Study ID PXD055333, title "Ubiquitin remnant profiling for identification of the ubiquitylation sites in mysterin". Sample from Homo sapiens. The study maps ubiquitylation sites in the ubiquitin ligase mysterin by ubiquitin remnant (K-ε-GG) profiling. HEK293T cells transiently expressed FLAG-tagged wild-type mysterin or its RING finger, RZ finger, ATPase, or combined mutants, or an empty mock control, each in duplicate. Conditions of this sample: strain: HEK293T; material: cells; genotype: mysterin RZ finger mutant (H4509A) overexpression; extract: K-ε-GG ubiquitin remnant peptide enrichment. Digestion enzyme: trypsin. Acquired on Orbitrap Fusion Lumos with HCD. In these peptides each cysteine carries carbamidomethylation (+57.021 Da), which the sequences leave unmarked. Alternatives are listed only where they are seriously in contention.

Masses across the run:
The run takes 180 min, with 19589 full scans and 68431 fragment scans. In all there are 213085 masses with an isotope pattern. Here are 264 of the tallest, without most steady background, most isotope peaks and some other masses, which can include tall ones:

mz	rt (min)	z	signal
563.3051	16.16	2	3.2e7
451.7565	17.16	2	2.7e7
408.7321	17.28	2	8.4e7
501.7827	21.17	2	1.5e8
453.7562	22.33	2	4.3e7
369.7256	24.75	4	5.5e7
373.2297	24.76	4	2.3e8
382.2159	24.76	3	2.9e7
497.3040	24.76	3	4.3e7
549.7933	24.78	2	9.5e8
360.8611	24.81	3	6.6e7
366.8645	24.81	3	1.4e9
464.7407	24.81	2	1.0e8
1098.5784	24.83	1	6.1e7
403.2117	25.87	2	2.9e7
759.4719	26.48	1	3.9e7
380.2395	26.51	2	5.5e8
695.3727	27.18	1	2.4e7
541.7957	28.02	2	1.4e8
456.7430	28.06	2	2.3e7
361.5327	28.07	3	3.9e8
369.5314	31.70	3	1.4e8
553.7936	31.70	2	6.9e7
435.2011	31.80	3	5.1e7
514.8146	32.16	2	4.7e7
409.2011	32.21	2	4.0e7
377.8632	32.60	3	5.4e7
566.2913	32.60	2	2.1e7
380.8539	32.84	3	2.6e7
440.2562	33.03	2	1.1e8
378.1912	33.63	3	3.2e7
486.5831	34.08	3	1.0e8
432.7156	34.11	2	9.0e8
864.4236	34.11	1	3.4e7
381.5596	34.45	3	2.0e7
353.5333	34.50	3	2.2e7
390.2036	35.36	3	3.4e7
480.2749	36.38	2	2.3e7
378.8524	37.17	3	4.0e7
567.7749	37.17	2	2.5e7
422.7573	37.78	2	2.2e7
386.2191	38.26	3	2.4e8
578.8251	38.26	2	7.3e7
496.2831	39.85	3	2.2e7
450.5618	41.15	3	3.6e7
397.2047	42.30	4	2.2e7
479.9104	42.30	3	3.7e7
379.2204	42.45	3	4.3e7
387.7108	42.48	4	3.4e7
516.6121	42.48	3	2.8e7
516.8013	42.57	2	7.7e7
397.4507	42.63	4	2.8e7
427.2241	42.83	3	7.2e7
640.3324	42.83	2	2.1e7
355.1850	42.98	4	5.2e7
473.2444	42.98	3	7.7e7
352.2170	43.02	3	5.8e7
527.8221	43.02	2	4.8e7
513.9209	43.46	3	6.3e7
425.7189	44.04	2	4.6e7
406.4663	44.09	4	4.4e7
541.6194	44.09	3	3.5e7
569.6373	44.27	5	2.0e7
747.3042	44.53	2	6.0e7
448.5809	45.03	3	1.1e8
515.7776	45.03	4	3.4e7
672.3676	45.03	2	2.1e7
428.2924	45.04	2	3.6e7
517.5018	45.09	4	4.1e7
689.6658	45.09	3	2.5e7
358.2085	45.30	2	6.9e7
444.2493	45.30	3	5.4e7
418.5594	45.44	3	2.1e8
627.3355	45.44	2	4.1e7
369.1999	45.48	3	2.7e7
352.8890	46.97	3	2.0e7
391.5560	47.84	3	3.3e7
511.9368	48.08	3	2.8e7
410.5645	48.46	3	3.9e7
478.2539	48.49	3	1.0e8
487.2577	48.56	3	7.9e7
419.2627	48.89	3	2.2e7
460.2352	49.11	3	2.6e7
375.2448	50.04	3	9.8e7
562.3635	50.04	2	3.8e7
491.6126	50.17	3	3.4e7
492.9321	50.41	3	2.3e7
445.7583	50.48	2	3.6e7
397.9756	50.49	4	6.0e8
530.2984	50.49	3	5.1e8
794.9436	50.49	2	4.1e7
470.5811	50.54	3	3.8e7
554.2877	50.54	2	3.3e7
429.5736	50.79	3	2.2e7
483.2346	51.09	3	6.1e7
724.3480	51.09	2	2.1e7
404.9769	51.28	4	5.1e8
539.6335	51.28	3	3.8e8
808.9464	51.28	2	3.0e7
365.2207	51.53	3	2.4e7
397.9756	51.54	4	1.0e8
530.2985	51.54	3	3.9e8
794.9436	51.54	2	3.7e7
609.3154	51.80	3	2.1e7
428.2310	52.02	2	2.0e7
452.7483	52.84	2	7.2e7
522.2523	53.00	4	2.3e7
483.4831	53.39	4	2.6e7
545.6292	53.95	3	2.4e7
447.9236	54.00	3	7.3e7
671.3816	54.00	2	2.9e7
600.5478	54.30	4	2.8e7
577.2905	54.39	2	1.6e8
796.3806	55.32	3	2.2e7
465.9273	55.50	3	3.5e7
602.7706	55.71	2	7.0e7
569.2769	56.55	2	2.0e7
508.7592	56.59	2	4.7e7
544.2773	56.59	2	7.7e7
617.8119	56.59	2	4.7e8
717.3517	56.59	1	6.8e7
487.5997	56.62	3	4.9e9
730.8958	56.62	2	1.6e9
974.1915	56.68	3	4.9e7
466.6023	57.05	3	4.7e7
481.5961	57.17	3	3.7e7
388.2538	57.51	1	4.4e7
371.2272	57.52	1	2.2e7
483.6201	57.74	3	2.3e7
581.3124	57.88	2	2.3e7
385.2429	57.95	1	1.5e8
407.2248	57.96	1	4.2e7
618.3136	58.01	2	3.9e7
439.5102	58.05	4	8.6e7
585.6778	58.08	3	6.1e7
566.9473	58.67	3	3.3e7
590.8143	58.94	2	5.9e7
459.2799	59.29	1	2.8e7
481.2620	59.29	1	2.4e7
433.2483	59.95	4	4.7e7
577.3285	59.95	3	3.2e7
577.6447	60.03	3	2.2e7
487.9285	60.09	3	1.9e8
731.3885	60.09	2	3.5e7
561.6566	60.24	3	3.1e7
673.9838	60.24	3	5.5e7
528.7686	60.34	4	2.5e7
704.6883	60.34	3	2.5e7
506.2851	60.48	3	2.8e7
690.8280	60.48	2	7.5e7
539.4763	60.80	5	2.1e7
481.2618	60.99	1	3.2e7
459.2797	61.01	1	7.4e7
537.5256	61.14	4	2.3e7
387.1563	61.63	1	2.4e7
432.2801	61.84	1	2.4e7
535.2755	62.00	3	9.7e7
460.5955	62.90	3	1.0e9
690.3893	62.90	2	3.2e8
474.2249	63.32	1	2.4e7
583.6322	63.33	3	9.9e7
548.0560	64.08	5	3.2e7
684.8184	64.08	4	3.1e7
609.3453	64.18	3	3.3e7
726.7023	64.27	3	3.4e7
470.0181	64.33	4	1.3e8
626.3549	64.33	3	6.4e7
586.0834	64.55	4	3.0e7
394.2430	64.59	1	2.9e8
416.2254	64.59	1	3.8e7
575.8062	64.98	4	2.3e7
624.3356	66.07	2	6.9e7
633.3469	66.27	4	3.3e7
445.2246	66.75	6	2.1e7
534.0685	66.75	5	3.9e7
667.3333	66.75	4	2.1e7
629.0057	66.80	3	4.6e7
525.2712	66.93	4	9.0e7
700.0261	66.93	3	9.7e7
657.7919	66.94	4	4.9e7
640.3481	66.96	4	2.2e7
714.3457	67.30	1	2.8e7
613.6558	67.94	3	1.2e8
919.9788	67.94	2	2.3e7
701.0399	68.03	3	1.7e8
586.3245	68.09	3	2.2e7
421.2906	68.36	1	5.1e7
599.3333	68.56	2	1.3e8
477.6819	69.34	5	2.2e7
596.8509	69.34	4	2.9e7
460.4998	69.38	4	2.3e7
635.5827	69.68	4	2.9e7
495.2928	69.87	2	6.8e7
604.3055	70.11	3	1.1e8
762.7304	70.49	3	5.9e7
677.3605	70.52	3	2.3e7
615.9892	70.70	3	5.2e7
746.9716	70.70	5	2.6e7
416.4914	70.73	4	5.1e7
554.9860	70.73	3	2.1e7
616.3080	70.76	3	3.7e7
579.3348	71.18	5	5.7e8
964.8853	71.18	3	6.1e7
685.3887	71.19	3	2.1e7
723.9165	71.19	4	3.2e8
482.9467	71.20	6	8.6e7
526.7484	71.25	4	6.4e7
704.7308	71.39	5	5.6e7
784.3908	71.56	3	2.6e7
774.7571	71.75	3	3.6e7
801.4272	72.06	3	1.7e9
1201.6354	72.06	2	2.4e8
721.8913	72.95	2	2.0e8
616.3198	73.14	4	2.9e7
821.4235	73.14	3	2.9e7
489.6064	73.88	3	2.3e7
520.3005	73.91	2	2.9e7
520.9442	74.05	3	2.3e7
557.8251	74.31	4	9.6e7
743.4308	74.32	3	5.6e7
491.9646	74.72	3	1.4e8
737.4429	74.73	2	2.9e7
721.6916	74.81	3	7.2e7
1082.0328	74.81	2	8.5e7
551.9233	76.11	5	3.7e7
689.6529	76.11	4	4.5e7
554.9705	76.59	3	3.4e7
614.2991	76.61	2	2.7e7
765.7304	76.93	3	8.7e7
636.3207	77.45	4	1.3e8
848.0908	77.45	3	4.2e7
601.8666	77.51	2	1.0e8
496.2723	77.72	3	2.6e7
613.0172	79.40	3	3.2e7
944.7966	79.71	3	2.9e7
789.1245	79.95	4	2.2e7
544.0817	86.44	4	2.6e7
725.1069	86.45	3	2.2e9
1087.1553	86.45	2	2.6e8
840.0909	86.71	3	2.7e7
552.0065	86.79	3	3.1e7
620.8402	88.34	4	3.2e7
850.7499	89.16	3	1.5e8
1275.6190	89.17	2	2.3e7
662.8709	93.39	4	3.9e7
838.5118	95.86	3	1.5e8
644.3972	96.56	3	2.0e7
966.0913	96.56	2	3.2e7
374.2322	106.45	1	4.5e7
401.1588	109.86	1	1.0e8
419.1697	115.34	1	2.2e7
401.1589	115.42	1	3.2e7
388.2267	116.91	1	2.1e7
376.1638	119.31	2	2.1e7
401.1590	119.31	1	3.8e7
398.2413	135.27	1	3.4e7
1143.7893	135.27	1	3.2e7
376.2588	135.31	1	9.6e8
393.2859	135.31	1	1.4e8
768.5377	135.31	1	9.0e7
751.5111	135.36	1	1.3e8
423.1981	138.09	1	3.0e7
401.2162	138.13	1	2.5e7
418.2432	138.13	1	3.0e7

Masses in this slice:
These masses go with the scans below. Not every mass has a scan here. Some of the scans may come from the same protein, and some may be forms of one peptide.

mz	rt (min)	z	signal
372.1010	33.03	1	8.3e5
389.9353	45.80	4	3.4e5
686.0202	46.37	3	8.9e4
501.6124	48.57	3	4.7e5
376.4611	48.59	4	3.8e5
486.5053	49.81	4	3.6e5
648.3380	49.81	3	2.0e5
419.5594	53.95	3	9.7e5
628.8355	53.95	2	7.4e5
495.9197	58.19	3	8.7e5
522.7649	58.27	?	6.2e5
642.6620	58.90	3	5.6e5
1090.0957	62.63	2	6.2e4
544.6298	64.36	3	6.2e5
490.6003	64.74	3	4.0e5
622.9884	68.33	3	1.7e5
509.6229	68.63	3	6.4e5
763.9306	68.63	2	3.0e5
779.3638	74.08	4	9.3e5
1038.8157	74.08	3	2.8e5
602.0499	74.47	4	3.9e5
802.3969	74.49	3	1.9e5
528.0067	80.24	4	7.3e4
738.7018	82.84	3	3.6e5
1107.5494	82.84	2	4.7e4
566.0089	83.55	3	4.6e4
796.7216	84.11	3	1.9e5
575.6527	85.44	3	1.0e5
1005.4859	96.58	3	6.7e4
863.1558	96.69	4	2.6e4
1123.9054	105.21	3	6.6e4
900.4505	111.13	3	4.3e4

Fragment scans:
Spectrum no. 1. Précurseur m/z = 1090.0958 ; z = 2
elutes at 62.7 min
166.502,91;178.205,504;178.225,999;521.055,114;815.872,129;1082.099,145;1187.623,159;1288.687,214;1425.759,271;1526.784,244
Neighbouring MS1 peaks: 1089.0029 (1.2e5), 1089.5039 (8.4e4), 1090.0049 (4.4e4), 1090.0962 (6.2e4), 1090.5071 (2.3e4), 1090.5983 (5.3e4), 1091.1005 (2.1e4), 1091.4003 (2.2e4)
Peak identities:
* 1187.623 = y_10
* 1288.687 = y_11 +T
* 1425.759 = y_12 +H
* 1526.784 = y_13 +T
Matches:
1) GAIQLGITHTVGSLSTK(gg)PER - low

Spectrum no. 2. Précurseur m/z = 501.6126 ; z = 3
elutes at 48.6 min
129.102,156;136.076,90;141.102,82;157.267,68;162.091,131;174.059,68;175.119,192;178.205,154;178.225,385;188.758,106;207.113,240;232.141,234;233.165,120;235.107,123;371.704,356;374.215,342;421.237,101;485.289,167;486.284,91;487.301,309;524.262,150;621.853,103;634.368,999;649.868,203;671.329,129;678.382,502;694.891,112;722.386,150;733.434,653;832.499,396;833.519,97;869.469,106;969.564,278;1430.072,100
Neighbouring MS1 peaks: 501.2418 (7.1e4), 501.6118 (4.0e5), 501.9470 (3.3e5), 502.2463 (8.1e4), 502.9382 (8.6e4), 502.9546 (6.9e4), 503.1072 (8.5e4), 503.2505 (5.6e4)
Peak identities:
* 175.119 = y_1 +R
* 374.215 = y_3 +AQ
* 487.301 = y_4 +I
* 634.368 = y_5 +F
* 733.434 = y_6 +V
* 832.499 = y_7 +V
* 969.564 = y_8 +H
* 485.289 = y_8^2+
* 678.382 = y_11^2+ +SGK(gg)
* 235.107 = b_2 +FS
* 671.329 = b_5 +GK(gg)H
* 869.469 = b_7 +VV
* 207.113 = a_2
* 524.262 = int(SGK(gg)H)
Matches:
1) FSGK(gg)HVVFIAQR - high

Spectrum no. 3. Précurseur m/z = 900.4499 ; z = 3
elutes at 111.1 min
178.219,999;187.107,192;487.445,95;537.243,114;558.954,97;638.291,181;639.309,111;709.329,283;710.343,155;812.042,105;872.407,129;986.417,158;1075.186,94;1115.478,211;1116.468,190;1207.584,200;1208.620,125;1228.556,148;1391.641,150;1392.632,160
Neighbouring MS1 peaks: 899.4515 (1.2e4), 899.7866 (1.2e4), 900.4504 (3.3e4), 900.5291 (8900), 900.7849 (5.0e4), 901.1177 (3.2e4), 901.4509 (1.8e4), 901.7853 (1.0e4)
Peak identities:
* 537.243 = y_5
* 638.291 = y_6 +T
* 709.329 = y_7 +A
* 1115.478 = y_10 +ENY
* 1228.556 = y_11 +L
* 1207.584 = y_24^2+
* 187.107 = b_2 +SV
Matches:
1) SVVPGGGAVEAALSIYLENYATSMGSR - fairly high

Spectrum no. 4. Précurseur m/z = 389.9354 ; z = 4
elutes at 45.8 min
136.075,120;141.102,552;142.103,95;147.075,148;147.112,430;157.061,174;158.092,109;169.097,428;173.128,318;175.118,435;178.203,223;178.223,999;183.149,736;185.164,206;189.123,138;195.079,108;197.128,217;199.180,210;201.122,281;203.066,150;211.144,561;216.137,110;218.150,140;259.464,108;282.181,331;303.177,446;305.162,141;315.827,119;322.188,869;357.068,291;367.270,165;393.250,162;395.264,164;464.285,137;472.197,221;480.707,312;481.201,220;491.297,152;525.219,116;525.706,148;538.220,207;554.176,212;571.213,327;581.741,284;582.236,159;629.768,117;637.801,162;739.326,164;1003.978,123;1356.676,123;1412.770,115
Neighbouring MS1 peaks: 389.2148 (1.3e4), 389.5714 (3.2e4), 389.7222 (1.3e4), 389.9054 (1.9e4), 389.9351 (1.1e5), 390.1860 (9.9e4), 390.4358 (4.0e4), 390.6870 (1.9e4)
Peak identities: nothing assigned
Matches: none found

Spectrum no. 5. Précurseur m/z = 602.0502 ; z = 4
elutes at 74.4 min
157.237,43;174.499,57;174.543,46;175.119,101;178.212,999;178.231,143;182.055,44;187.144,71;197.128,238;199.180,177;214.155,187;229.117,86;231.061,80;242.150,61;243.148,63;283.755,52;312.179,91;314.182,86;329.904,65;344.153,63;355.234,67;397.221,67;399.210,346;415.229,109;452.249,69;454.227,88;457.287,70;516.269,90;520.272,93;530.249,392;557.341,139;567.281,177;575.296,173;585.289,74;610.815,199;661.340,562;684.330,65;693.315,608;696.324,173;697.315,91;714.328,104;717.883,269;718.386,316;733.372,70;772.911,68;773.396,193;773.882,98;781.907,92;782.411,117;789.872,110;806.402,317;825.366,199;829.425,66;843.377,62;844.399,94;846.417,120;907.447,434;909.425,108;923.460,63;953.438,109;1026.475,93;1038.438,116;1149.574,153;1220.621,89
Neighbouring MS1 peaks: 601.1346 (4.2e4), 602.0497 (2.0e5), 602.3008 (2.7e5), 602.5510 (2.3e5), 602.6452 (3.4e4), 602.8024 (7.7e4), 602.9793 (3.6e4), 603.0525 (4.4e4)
Peak identities:
* 175.119 = y_1 +R
* 312.179 = y_2 +H
* 399.210 = y_3 +S
* 530.249 = y_4 +M
* 693.315 = y_5 +Y
* 806.402 = y_6 +L
* 907.447 = y_7 +T
* 454.227 = y_7^2+
* 1149.574 = y_8 +K(gg)
* 575.296 = y_8^2+
* 1220.621 = y_9 +A
* 610.815 = y_9^2+
* 661.340 = y_10^2+ +T
* 717.883 = y_11^2+ +L
* 781.907 = y_12^2+ +Q
* 684.330 = y_16^3+
* 242.150 = b_2 +QL
* 355.234 = b_3 +L
* 585.289 = b_5 +DD
* 714.328 = b_6 +E
* 843.377 = b_7 +E
* 772.911 = y_12-H2O^2+
* 773.396 = y_12-NH3^2+
* 452.249 = b_4-H2O
* 567.281 = b_5-H2O
* 696.324 = b_6-H2O
* 697.315 = b_6-NH3
* 825.366 = b_7-H2O
* 214.155 = a_2
* 229.117 = int(LD)
* 231.061 = int(DD)
* 314.182 = int(AK(gg))
* 397.221 = int(TAK(gg)-H2O)
* 415.229 = int(TAK(gg))
* 718.386 = y_11^2+ isotope
* 782.411 = y_12^2+ isotope
Matches:
1) QLLDDEEQLTAK(gg)TLYMSHR - high

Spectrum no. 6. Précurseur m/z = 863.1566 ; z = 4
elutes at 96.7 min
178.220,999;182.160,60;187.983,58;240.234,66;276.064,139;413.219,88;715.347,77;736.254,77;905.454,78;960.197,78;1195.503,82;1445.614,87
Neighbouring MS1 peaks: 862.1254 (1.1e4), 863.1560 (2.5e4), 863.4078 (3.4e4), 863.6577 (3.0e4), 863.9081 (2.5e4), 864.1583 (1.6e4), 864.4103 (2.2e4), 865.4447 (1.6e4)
Peak identities:
* 413.219 = y_3 +HEK
* 1445.614 = y_12
* 905.454 = y_23^3+
* 276.064 = b_2 +DC
* 736.254 = b_6
Matches:
1) DCTVEMPILK(gg)DVATVAFCDAQSTQEIHEK - low

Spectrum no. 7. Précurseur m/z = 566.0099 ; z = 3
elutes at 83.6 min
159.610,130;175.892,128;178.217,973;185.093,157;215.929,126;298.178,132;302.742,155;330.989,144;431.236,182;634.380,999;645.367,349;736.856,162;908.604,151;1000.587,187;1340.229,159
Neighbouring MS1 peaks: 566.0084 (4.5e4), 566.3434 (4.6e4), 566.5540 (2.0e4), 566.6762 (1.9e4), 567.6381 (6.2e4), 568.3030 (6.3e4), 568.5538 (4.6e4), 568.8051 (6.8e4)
Peak identities:
* 431.236 = y_4
* 645.367 = y_6 +TI
* 1000.587 = y_8 +LK(gg)
* 634.380 = y_11^2+ +PGL
* 185.093 = b_2-H2O
* 298.178 = b_3-H2O
Matches:
1) TTLLPGLLK(gg)TIAANR - fairly high

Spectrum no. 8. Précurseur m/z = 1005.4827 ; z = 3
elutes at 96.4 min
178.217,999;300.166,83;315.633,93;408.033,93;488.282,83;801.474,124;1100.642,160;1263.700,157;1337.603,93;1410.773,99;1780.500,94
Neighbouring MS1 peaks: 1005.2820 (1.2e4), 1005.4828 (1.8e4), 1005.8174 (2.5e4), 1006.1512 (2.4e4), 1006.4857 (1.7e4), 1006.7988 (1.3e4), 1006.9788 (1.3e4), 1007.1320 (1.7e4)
Peak identities:
* 488.282 = y_4
* 801.474 = y_7 +SLL
* 1100.642 = y_9 +GK(gg)
* 1263.700 = y_10 +Y
* 1410.773 = y_11 +F
Matches:
1) KYGETANECGEAFFFYGK(gg)SLLELAR - low

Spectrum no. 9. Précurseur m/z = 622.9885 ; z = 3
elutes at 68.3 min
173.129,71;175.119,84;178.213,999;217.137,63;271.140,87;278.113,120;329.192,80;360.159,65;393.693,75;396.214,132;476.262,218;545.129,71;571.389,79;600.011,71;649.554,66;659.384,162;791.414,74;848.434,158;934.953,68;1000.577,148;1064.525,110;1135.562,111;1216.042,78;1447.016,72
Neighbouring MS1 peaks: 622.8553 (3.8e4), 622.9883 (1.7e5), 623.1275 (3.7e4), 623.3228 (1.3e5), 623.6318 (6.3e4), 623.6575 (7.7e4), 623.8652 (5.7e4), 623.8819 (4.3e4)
Peak identities:
* 175.119 = y_1 +R
* 329.192 = y_3 +PG
* 476.262 = y_4 +F
* 791.414 = y_7 +PAF
* 396.214 = y_7^2+
* 848.434 = y_8 +G
* 1064.525 = y_10 +SE
* 1135.562 = y_11 +A
* 278.113 = b_3 +GGY
Matches:
1) GGYVIK(gg)ASEGPAFFPGR - high

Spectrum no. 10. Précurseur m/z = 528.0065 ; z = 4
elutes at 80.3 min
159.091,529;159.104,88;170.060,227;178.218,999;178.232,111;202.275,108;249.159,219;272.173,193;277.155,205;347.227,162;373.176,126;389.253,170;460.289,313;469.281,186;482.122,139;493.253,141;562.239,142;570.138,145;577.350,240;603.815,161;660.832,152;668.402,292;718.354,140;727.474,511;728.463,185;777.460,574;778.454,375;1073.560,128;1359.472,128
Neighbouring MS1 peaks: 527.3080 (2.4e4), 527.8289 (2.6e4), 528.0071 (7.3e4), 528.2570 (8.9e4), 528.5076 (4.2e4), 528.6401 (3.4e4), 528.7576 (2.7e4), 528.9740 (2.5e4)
Peak identities:
* 389.253 = y_2 +K(gg)K
* 460.289 = y_3 +A
* 603.815 = y_8^2+
* 660.832 = y_9^2+ +N
* 562.239 = b_4
* 272.173 = a_2
* 159.091 = imm. W
Matches:
1) WLDM(ox)LNNWDKWMAK(gg)K - medium
2) WLDM(ox)LNNWDKWMAKK(gg) - very low
Localization is not certain.

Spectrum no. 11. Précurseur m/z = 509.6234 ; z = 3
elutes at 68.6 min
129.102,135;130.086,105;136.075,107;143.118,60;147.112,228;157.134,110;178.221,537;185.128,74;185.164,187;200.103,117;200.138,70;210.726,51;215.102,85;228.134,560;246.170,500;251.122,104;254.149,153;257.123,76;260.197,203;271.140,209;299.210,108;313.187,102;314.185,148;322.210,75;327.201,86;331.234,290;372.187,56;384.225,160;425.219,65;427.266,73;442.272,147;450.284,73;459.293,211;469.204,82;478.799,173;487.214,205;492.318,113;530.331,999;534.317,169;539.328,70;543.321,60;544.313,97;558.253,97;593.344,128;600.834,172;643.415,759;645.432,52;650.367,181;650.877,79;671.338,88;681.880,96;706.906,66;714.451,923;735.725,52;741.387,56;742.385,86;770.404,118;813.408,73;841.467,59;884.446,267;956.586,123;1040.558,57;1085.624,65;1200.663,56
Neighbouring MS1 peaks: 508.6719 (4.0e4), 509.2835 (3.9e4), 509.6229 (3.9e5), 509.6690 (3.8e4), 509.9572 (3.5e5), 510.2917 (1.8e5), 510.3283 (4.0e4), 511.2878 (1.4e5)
Peak identities:
* 147.112 = y_1 +K
* 260.197 = y_2 +L
* 331.234 = y_3 +A
* 459.293 = y_4 +Q
* 530.331 = y_5 +A
* 643.415 = y_6 +L
* 322.210 = y_6^2+
* 714.451 = y_7 +A
* 956.586 = y_8 +K(gg)
* 478.799 = y_8^2+
* 1085.624 = y_9 +E
* 543.321 = y_9^2+
* 1200.663 = y_10 +D
* 600.834 = y_10^2+
* 650.367 = y_11^2+ +V
* 706.906 = y_12^2+ +L
* 228.134 = b_3 +GGL
* 327.201 = b_4 +V
* 813.408 = b_7 +DEK(gg)
* 884.446 = b_8 +A
* 129.102 = y_1-H2O
* 130.086 = y_1-NH3
* 442.272 = y_4-NH3
* 534.317 = y_9-H2O^2+
* 681.880 = b_13-H2O^2+
* 200.138 = a_3
* 299.210 = a_4
* 157.134 = int(AL-CO)
* 185.128 = int(AL)
* 200.103 = int(AQ)
* 215.102 = int(VD)
* 271.140 = int(AQA)
* 313.187 = int(LAQ)
* 314.185 = int(K(gg)A)
* 372.187 = int(EK(gg))
* 384.225 = int(ALAQ)
* 427.266 = int(K(gg)AL)
* 469.204 = int(DEK(gg)-H2O)
* 487.214 = int(DEK(gg))
* 558.253 = int(DEK(gg)A)
Matches:
1) GGLVDEK(gg)ALAQALK - high

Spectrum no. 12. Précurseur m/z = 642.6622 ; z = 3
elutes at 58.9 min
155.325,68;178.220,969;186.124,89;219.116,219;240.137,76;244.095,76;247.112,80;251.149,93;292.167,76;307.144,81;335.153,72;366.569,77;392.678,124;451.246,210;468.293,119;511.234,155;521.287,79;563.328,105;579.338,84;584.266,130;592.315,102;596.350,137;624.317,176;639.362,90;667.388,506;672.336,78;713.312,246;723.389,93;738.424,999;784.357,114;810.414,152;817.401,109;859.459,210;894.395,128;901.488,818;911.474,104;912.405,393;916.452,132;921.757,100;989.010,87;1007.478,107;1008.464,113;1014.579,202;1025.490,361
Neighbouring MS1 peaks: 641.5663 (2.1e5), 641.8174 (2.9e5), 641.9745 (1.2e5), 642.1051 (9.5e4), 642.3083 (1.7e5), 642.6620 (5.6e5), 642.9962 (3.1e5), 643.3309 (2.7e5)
Peak identities:
* 468.293 = y_4
* 596.350 = y_5 +Q
* 667.388 = y_6 +A
* 738.424 = y_7 +A
* 901.488 = y_8 +Y
* 451.246 = y_8^2+
* 1014.579 = y_9 +L
* 584.266 = b_4
* 713.312 = b_5 +E
* 784.357 = b_6 +A
* 392.678 = b_6^2+
* 912.405 = b_7 +Q
* 1025.490 = b_8 +L
* 894.395 = b_7-H2O
* 1007.478 = b_8-H2O
* 1008.464 = b_8-NH3
* 251.149 = int(HL)
Matches:
1) (pyro)-QETK(gg)EAQLYAAQAHLK - high

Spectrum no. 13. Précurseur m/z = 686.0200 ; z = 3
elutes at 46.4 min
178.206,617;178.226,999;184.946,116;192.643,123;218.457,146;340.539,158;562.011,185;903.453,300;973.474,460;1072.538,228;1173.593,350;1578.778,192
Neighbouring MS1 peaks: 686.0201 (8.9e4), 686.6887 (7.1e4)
Peak identities:
* 973.474 = y_8
* 1072.538 = y_9 +V
* 1173.593 = y_10 +T
* 903.453 = y_16^2+
Matches:
1) HLSPYATLTVGDSSHK(gg)TK - low

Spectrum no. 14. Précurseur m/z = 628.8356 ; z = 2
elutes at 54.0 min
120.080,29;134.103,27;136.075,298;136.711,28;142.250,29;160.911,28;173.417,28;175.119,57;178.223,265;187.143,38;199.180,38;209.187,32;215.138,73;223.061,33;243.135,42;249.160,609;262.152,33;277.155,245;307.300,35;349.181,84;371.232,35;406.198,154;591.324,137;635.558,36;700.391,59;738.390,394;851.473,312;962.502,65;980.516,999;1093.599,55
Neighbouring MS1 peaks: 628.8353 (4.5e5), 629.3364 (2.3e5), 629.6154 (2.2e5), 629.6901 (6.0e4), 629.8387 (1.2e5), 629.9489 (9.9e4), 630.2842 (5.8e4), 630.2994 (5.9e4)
Peak identities:
* 175.119 = y_1 +R
* 262.152 = y_2 +S
* 349.181 = y_3 +S
* 591.324 = y_4 +K(gg)
* 738.390 = y_5 +F
* 851.473 = y_6 +I
* 980.516 = y_7 +E
* 1093.599 = y_8 +I
* 277.155 = b_2 +YI
* 406.198 = b_3 +E
* 962.502 = y_7-H2O
* 249.160 = a_2
* 215.138 = int(IE-CO)
* 243.135 = int(IE)
* 120.080 = imm. F
* 136.075 = imm. Y
Matches:
1) YIEIFK(gg)SSR - high

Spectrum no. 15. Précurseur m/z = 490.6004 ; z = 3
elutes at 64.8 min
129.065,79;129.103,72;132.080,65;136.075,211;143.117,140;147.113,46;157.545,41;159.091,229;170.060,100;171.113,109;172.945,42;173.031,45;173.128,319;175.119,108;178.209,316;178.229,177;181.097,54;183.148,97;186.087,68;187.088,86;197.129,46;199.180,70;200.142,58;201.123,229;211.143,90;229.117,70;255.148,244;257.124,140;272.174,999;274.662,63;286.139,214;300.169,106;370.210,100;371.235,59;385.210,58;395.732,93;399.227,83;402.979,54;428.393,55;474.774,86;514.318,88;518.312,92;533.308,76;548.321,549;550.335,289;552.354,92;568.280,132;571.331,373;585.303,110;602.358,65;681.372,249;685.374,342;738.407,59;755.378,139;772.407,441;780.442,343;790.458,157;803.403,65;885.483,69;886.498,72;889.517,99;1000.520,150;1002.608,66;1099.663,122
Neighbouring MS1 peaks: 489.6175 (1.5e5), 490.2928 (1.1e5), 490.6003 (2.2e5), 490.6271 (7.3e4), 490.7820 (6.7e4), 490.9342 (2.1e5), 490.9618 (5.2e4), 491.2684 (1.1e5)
Peak identities:
* 175.119 = y_1 +R
* 272.174 = y_2 +P
* 571.331 = y_4 +GK(gg)
* 685.374 = y_5 +N
* 772.407 = y_6 +S
* 885.483 = y_7 +L
* 1000.520 = y_8 +D
* 300.169 = b_2 +WI
* 585.303 = b_5 +GLD
* 255.148 = y_2-NH3
* 755.378 = y_6-NH3
* 286.139 = int(GLD)
* 399.227 = int(IGLD)
* 159.091 = imm. W
Matches:
1) WIGLDLSNGK(gg)PR - high

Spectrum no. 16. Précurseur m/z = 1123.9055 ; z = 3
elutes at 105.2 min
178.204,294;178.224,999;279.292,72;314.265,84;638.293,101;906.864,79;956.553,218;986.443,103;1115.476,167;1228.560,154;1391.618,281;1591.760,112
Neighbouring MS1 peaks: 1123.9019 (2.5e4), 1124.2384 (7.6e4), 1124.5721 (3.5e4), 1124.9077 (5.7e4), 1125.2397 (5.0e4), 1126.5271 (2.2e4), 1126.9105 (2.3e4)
Relative to scan 3, the neutral mass is about 670.37 Da heavier. The peaks in common include scan 3's y_6, y_10 and y_11.
Peak identities:
* 638.293 = y_6
* 986.443 = y_9 +NYA
* 1115.476 = y_10 +E
* 1228.560 = y_11 +L
* 1391.618 = y_12 +Y
* 1591.760 = y_14 +SI
* 956.553 = b_8
Matches:
1) VLESK(gg)SVVPGGGAVEAALSIYLENYATSMGSR - low

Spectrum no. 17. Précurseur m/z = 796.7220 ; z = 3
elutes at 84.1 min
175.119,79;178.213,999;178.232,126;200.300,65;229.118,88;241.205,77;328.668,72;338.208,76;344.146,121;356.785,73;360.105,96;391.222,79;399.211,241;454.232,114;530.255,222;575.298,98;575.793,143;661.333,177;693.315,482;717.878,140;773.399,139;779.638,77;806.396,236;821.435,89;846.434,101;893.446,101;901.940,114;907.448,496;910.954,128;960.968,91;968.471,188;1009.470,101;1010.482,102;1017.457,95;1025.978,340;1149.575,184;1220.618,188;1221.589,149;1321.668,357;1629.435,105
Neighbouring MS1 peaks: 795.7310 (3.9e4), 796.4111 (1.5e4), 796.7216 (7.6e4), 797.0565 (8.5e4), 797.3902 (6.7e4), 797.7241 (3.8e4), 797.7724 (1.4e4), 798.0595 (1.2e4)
Compared with scan 5, this peptide measures about 17.03 Da lighter. Shared peaks include scan 5's y_6, y_7, y_7^2+, y_8, y_8^2+, y_9, y_10^2+ and y_11^2+. Moved by the same mass: that scan's b_3 to 338.208.
Peak identities:
* 175.119 = y_1 +R
* 399.211 = y_3 +SH
* 530.255 = y_4 +M
* 693.315 = y_5 +Y
* 806.396 = y_6 +L
* 907.448 = y_7 +T
* 454.232 = y_7^2+
* 1149.575 = y_8 +K(gg)
* 575.298 = y_8^2+
* 1220.618 = y_9 +A
* 1321.668 = y_10 +T
* 661.333 = y_10^2+
* 717.878 = y_11^2+ +L
* 846.434 = y_13^2+ +EQ
* 910.954 = y_14^2+ +E
* 968.471 = y_15^2+ +D
* 1025.978 = y_16^2+ +D
* 338.208 = b_3 +(pyro)-QLL
* 773.399 = y_12-NH3^2+
* 901.940 = y_14-H2O^2+
* 1017.457 = y_16-NH3^2+
* 229.118 = int(LD)
* 344.146 = int(LDD)
* 360.105 = int(DDE)
Matches:
1) (pyro)-QLLDDEEQLTAK(gg)TLYMSHR - high

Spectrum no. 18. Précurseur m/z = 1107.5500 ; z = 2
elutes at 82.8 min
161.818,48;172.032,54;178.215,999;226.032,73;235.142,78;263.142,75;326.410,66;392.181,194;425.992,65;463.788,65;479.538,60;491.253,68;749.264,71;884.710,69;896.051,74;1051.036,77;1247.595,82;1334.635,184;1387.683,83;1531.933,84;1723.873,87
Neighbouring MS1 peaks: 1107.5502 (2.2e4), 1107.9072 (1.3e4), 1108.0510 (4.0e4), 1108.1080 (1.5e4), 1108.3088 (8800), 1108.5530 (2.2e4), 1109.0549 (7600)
Peak identities:
* 1247.595 = y_10
* 1334.635 = y_11 +S
* 1723.873 = y_13 +FK(gg)
* 263.142 = b_2 +YV
* 392.181 = b_3 +E
* 491.253 = b_4 +V
* 235.142 = a_2
Matches:
1) YVEVFK(gg)SNNVEMDWVLK - fairly high

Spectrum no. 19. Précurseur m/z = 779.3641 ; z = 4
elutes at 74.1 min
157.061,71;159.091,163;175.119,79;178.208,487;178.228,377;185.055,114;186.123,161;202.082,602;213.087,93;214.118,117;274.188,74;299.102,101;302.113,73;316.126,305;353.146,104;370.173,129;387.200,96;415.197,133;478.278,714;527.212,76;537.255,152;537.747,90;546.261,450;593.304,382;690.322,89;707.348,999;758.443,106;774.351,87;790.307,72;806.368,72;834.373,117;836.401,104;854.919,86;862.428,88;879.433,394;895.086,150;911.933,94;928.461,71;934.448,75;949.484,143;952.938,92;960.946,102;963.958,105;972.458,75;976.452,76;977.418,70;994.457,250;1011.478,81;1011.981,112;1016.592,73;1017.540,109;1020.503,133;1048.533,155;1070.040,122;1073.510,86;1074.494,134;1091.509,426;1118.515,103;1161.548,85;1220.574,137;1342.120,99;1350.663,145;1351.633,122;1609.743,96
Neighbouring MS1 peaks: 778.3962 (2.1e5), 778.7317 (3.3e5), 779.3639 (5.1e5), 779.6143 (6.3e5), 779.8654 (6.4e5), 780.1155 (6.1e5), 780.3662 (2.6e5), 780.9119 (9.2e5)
Peak identities:
* 175.119 = y_1 +R
* 274.188 = y_2 +V
* 478.278 = y_4 +GF
* 593.304 = y_5 +D
* 707.348 = y_6 +N
* 879.433 = y_8 +TA
* 994.457 = y_9 +D
* 1091.509 = y_10 +P
* 546.261 = y_10^2+
* 774.351 = y_15^2+
* 963.958 = y_17^2+ +K(gg)H
* 1020.503 = y_18^2+ +L
* 1070.040 = y_19^2+ +V
* 1220.574 = y_21^2+ +DW
* 202.082 = b_2 +SN
* 316.126 = b_3 +N
* 415.197 = b_4 +V
* 790.307 = b_7 +EMD
* 911.933 = b_15^2+
* 1118.515 = b_19^2+
* 690.322 = y_6-NH3
* 976.452 = y_9-H2O
* 977.418 = y_9-NH3
* 1073.510 = y_10-H2O
* 1074.494 = y_10-NH3
* 537.255 = y_10-H2O^2+
* 537.747 = y_10-NH3^2+
* 834.373 = y_16-NH3^2+
* 1011.478 = y_18-H2O^2+
* 1011.981 = y_18-NH3^2+
* 1342.120 = y_23-NH3^2+
* 185.055 = b_2-NH3
* 299.102 = b_3-NH3
* 527.212 = b_5-NH3
* 387.200 = a_4
* 186.123 = int(NV-CO)
* 213.087 = int(PD)
* 214.118 = int(NV)
* 302.113 = int(DW)
* 370.173 = int(TGPN)
* 159.091 = imm. W
Matches:
1) SNNVEMDWVLK(gg)HTGPNSPDTANDGFVR - high

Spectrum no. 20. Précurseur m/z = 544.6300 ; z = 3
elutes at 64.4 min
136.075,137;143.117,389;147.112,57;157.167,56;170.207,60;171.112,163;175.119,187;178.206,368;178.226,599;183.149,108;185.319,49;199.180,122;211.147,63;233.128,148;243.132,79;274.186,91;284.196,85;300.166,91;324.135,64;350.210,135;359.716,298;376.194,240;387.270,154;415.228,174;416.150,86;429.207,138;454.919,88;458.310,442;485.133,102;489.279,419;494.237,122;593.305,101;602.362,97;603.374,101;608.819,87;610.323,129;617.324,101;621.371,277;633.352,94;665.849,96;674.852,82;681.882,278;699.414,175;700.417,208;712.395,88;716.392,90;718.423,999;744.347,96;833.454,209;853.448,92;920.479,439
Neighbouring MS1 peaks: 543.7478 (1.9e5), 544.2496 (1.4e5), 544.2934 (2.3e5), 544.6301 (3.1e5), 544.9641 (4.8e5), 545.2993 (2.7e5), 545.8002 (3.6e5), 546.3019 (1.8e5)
Peak identities:
* 175.119 = y_1 +R
* 274.186 = y_2 +V
* 387.270 = y_3 +L
* 458.310 = y_4 +A
* 621.371 = y_5 +Y
* 718.423 = y_6 +P
* 359.716 = y_6^2+
* 833.454 = y_7 +D
* 920.479 = y_8 +S
* 610.323 = y_10^2+ +GK(gg)
* 674.852 = y_11^2+ +E
* 171.112 = b_2 +GL
* 284.196 = b_3 +I
* 712.395 = b_6 +EGK(gg)
* 143.117 = a_2
* 243.132 = int(IE)
* 300.166 = int(GK(gg))
* 429.207 = int(EGK(gg))
* 136.075 = imm. Y
Matches:
1) GLIEGK(gg)SDPYALVR - high

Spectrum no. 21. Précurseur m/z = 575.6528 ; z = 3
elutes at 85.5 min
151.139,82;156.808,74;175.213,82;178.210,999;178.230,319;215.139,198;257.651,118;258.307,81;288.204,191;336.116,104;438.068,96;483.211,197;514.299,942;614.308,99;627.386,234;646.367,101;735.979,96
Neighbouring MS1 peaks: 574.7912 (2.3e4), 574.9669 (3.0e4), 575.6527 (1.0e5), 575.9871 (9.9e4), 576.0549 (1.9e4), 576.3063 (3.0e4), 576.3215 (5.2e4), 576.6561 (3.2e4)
Peak identities:
* 288.204 = y_2 +IR
* 514.299 = y_4 +PE
* 257.651 = y_4^2+
* 627.386 = y_5 +L
* 614.308 = b_5
* 483.211 = b_4-H2O
* 215.139 = a_2
Matches:
1) EIEELK(gg)ELLPEIR - fairly high

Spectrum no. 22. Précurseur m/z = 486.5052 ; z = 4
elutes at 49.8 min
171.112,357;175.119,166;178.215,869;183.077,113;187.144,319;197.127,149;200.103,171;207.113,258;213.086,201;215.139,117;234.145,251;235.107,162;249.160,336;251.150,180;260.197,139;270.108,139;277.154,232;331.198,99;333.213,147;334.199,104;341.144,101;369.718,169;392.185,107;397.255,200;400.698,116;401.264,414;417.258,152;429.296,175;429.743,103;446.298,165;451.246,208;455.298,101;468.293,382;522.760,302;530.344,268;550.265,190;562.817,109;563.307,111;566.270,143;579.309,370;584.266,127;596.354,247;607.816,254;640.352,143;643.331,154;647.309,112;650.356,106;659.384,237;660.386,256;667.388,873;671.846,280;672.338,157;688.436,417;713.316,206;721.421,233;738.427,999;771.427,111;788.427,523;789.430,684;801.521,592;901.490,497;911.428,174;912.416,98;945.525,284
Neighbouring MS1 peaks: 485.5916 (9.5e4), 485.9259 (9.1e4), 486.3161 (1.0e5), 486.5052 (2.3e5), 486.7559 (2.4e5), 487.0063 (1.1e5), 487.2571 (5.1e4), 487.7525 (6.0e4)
Against scan 12, the neutral mass is about 17.03 Da heavier. The peaks in common include scan 12's y_4, y_5, y_6, y_7, y_8 and y_8^2+.
Peak identities:
* 260.197 = y_2 +LK
* 397.255 = y_3 +H
* 468.293 = y_4 +A
* 596.354 = y_5 +Q
* 667.388 = y_6 +A
* 334.199 = y_6^2+
* 738.427 = y_7 +A
* 369.718 = y_7^2+
* 901.490 = y_8 +Y
* 451.246 = y_8^2+
* 650.356 = y_6-NH3
* 563.307 = y_10-NH3^2+
* 341.144 = b_3-H2O
* 584.266 = b_4-NH3
* 713.316 = b_5-NH3
* 392.185 = b_6-H2O^2+
* 911.428 = b_7-H2O
* 912.416 = b_7-NH3
Matches:
1) QETK(gg)EAQLYAAQAHLK - high

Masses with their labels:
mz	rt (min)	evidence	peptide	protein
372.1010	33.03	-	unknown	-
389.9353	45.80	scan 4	unknown	-
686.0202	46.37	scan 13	HLSPYATLTVGDSSHK(gg)TK (uncertain)	ESYT1, if the peptide is right
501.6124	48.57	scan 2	FSGK(gg)HVVFIAQR	RPS7
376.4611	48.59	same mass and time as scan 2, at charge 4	FSGK(gg)HVVFIAQR	RPS7
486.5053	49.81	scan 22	QETK(gg)EAQLYAAQAHLK	NASP
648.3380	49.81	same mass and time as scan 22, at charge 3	QETK(gg)EAQLYAAQAHLK	NASP
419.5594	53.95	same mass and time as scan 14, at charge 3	YIEIFK(gg)SSR	HNRNPH1 (or a close relative)
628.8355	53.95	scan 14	YIEIFK(gg)SSR	HNRNPH1 (or a close relative)
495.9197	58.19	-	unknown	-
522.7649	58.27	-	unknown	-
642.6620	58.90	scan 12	(pyro)-QETK(gg)EAQLYAAQAHLK	NASP
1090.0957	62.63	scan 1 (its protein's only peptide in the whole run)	GAIQLGITHTVGSLSTK(gg)PER (uncertain)	PIP5K1A, if the peptide is right (rests on one peptide)
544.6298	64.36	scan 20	GLIEGK(gg)SDPYALVR	ESYT1
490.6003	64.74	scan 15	WIGLDLSNGK(gg)PR	TCP1
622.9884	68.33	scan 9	GGYVIK(gg)ASEGPAFFPGR	FARSB
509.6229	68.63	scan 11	GGLVDEK(gg)ALAQALK	CTBP1 (or a close relative)
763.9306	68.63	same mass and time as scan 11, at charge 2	GGLVDEK(gg)ALAQALK	CTBP1 (or a close relative)
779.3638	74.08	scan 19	SNNVEMDWVLK(gg)HTGPNSPDTANDGFVR	HNRNPH1
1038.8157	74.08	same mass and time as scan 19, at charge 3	SNNVEMDWVLK(gg)HTGPNSPDTANDGFVR	HNRNPH1
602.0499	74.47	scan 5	QLLDDEEQLTAK(gg)TLYMSHR	ESYT1
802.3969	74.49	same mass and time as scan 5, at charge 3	QLLDDEEQLTAK(gg)TLYMSHR	ESYT1
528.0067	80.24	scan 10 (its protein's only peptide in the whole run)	WLDM(ox)LNNWDKWMAK(gg)K (site uncertain)	TBC1D10A (rests on one peptide)
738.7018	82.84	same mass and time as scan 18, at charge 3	YVEVFK(gg)SNNVEMDWVLK	HNRNPH1
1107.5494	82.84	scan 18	YVEVFK(gg)SNNVEMDWVLK	HNRNPH1
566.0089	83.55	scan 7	TTLLPGLLK(gg)TIAANR	FARSB
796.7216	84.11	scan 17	(pyro)-QLLDDEEQLTAK(gg)TLYMSHR	ESYT1
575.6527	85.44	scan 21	EIEELK(gg)ELLPEIR	NASP
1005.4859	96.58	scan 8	KYGETANECGEAFFFYGK(gg)SLLELAR (uncertain)	NASP, if the peptide is right
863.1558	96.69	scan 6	DCTVEMPILK(gg)DVATVAFCDAQSTQEIHEK (uncertain)	CTBP1, if the peptide is right
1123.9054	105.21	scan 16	VLESK(gg)SVVPGGGAVEAALSIYLENYATSMGSR (uncertain)	TCP1, if the peptide is right
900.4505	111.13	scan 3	SVVPGGGAVEAALSIYLENYATSMGSR	TCP1

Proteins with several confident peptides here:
- Scans 3 and 15: 2 peptides of T-complex protein 1 subunit alpha (TCP1, P17987). These scans cover residues 407-433 and 485-496 of its 556 residues. Scan 16 may belong here too.
- Scans 5, 17 and 20: 2 peptides of Extended synaptotagmin-1 (ESYT1, Q9BSJ8). These scans cover residues 107-125 and 350-363 of its 1104 residues. Scan 13 may belong here too.
- Scans 7 and 9: 2 peptides of Phenylalanine--tRNA ligase beta subunit (FARSB, Q9NSD9). These scans cover residues 452-466 and 531-547 of its 589 residues.
- Scans 12, 21 and 22: 2 peptides of Nuclear autoantigenic sperm protein (NASP, P49321). These scans cover residues 532-547 and 638-650 of its 788 residues. Scan 8 may belong here too.
- Scans 14, 18 and 19: 3 peptides of Heterogeneous nuclear ribonucleoprotein H (HNRNPH1, P31943). These scans cover residues 82-114 and 180-188 of its 449 residues. 1 of the peptides could also come from a close relative.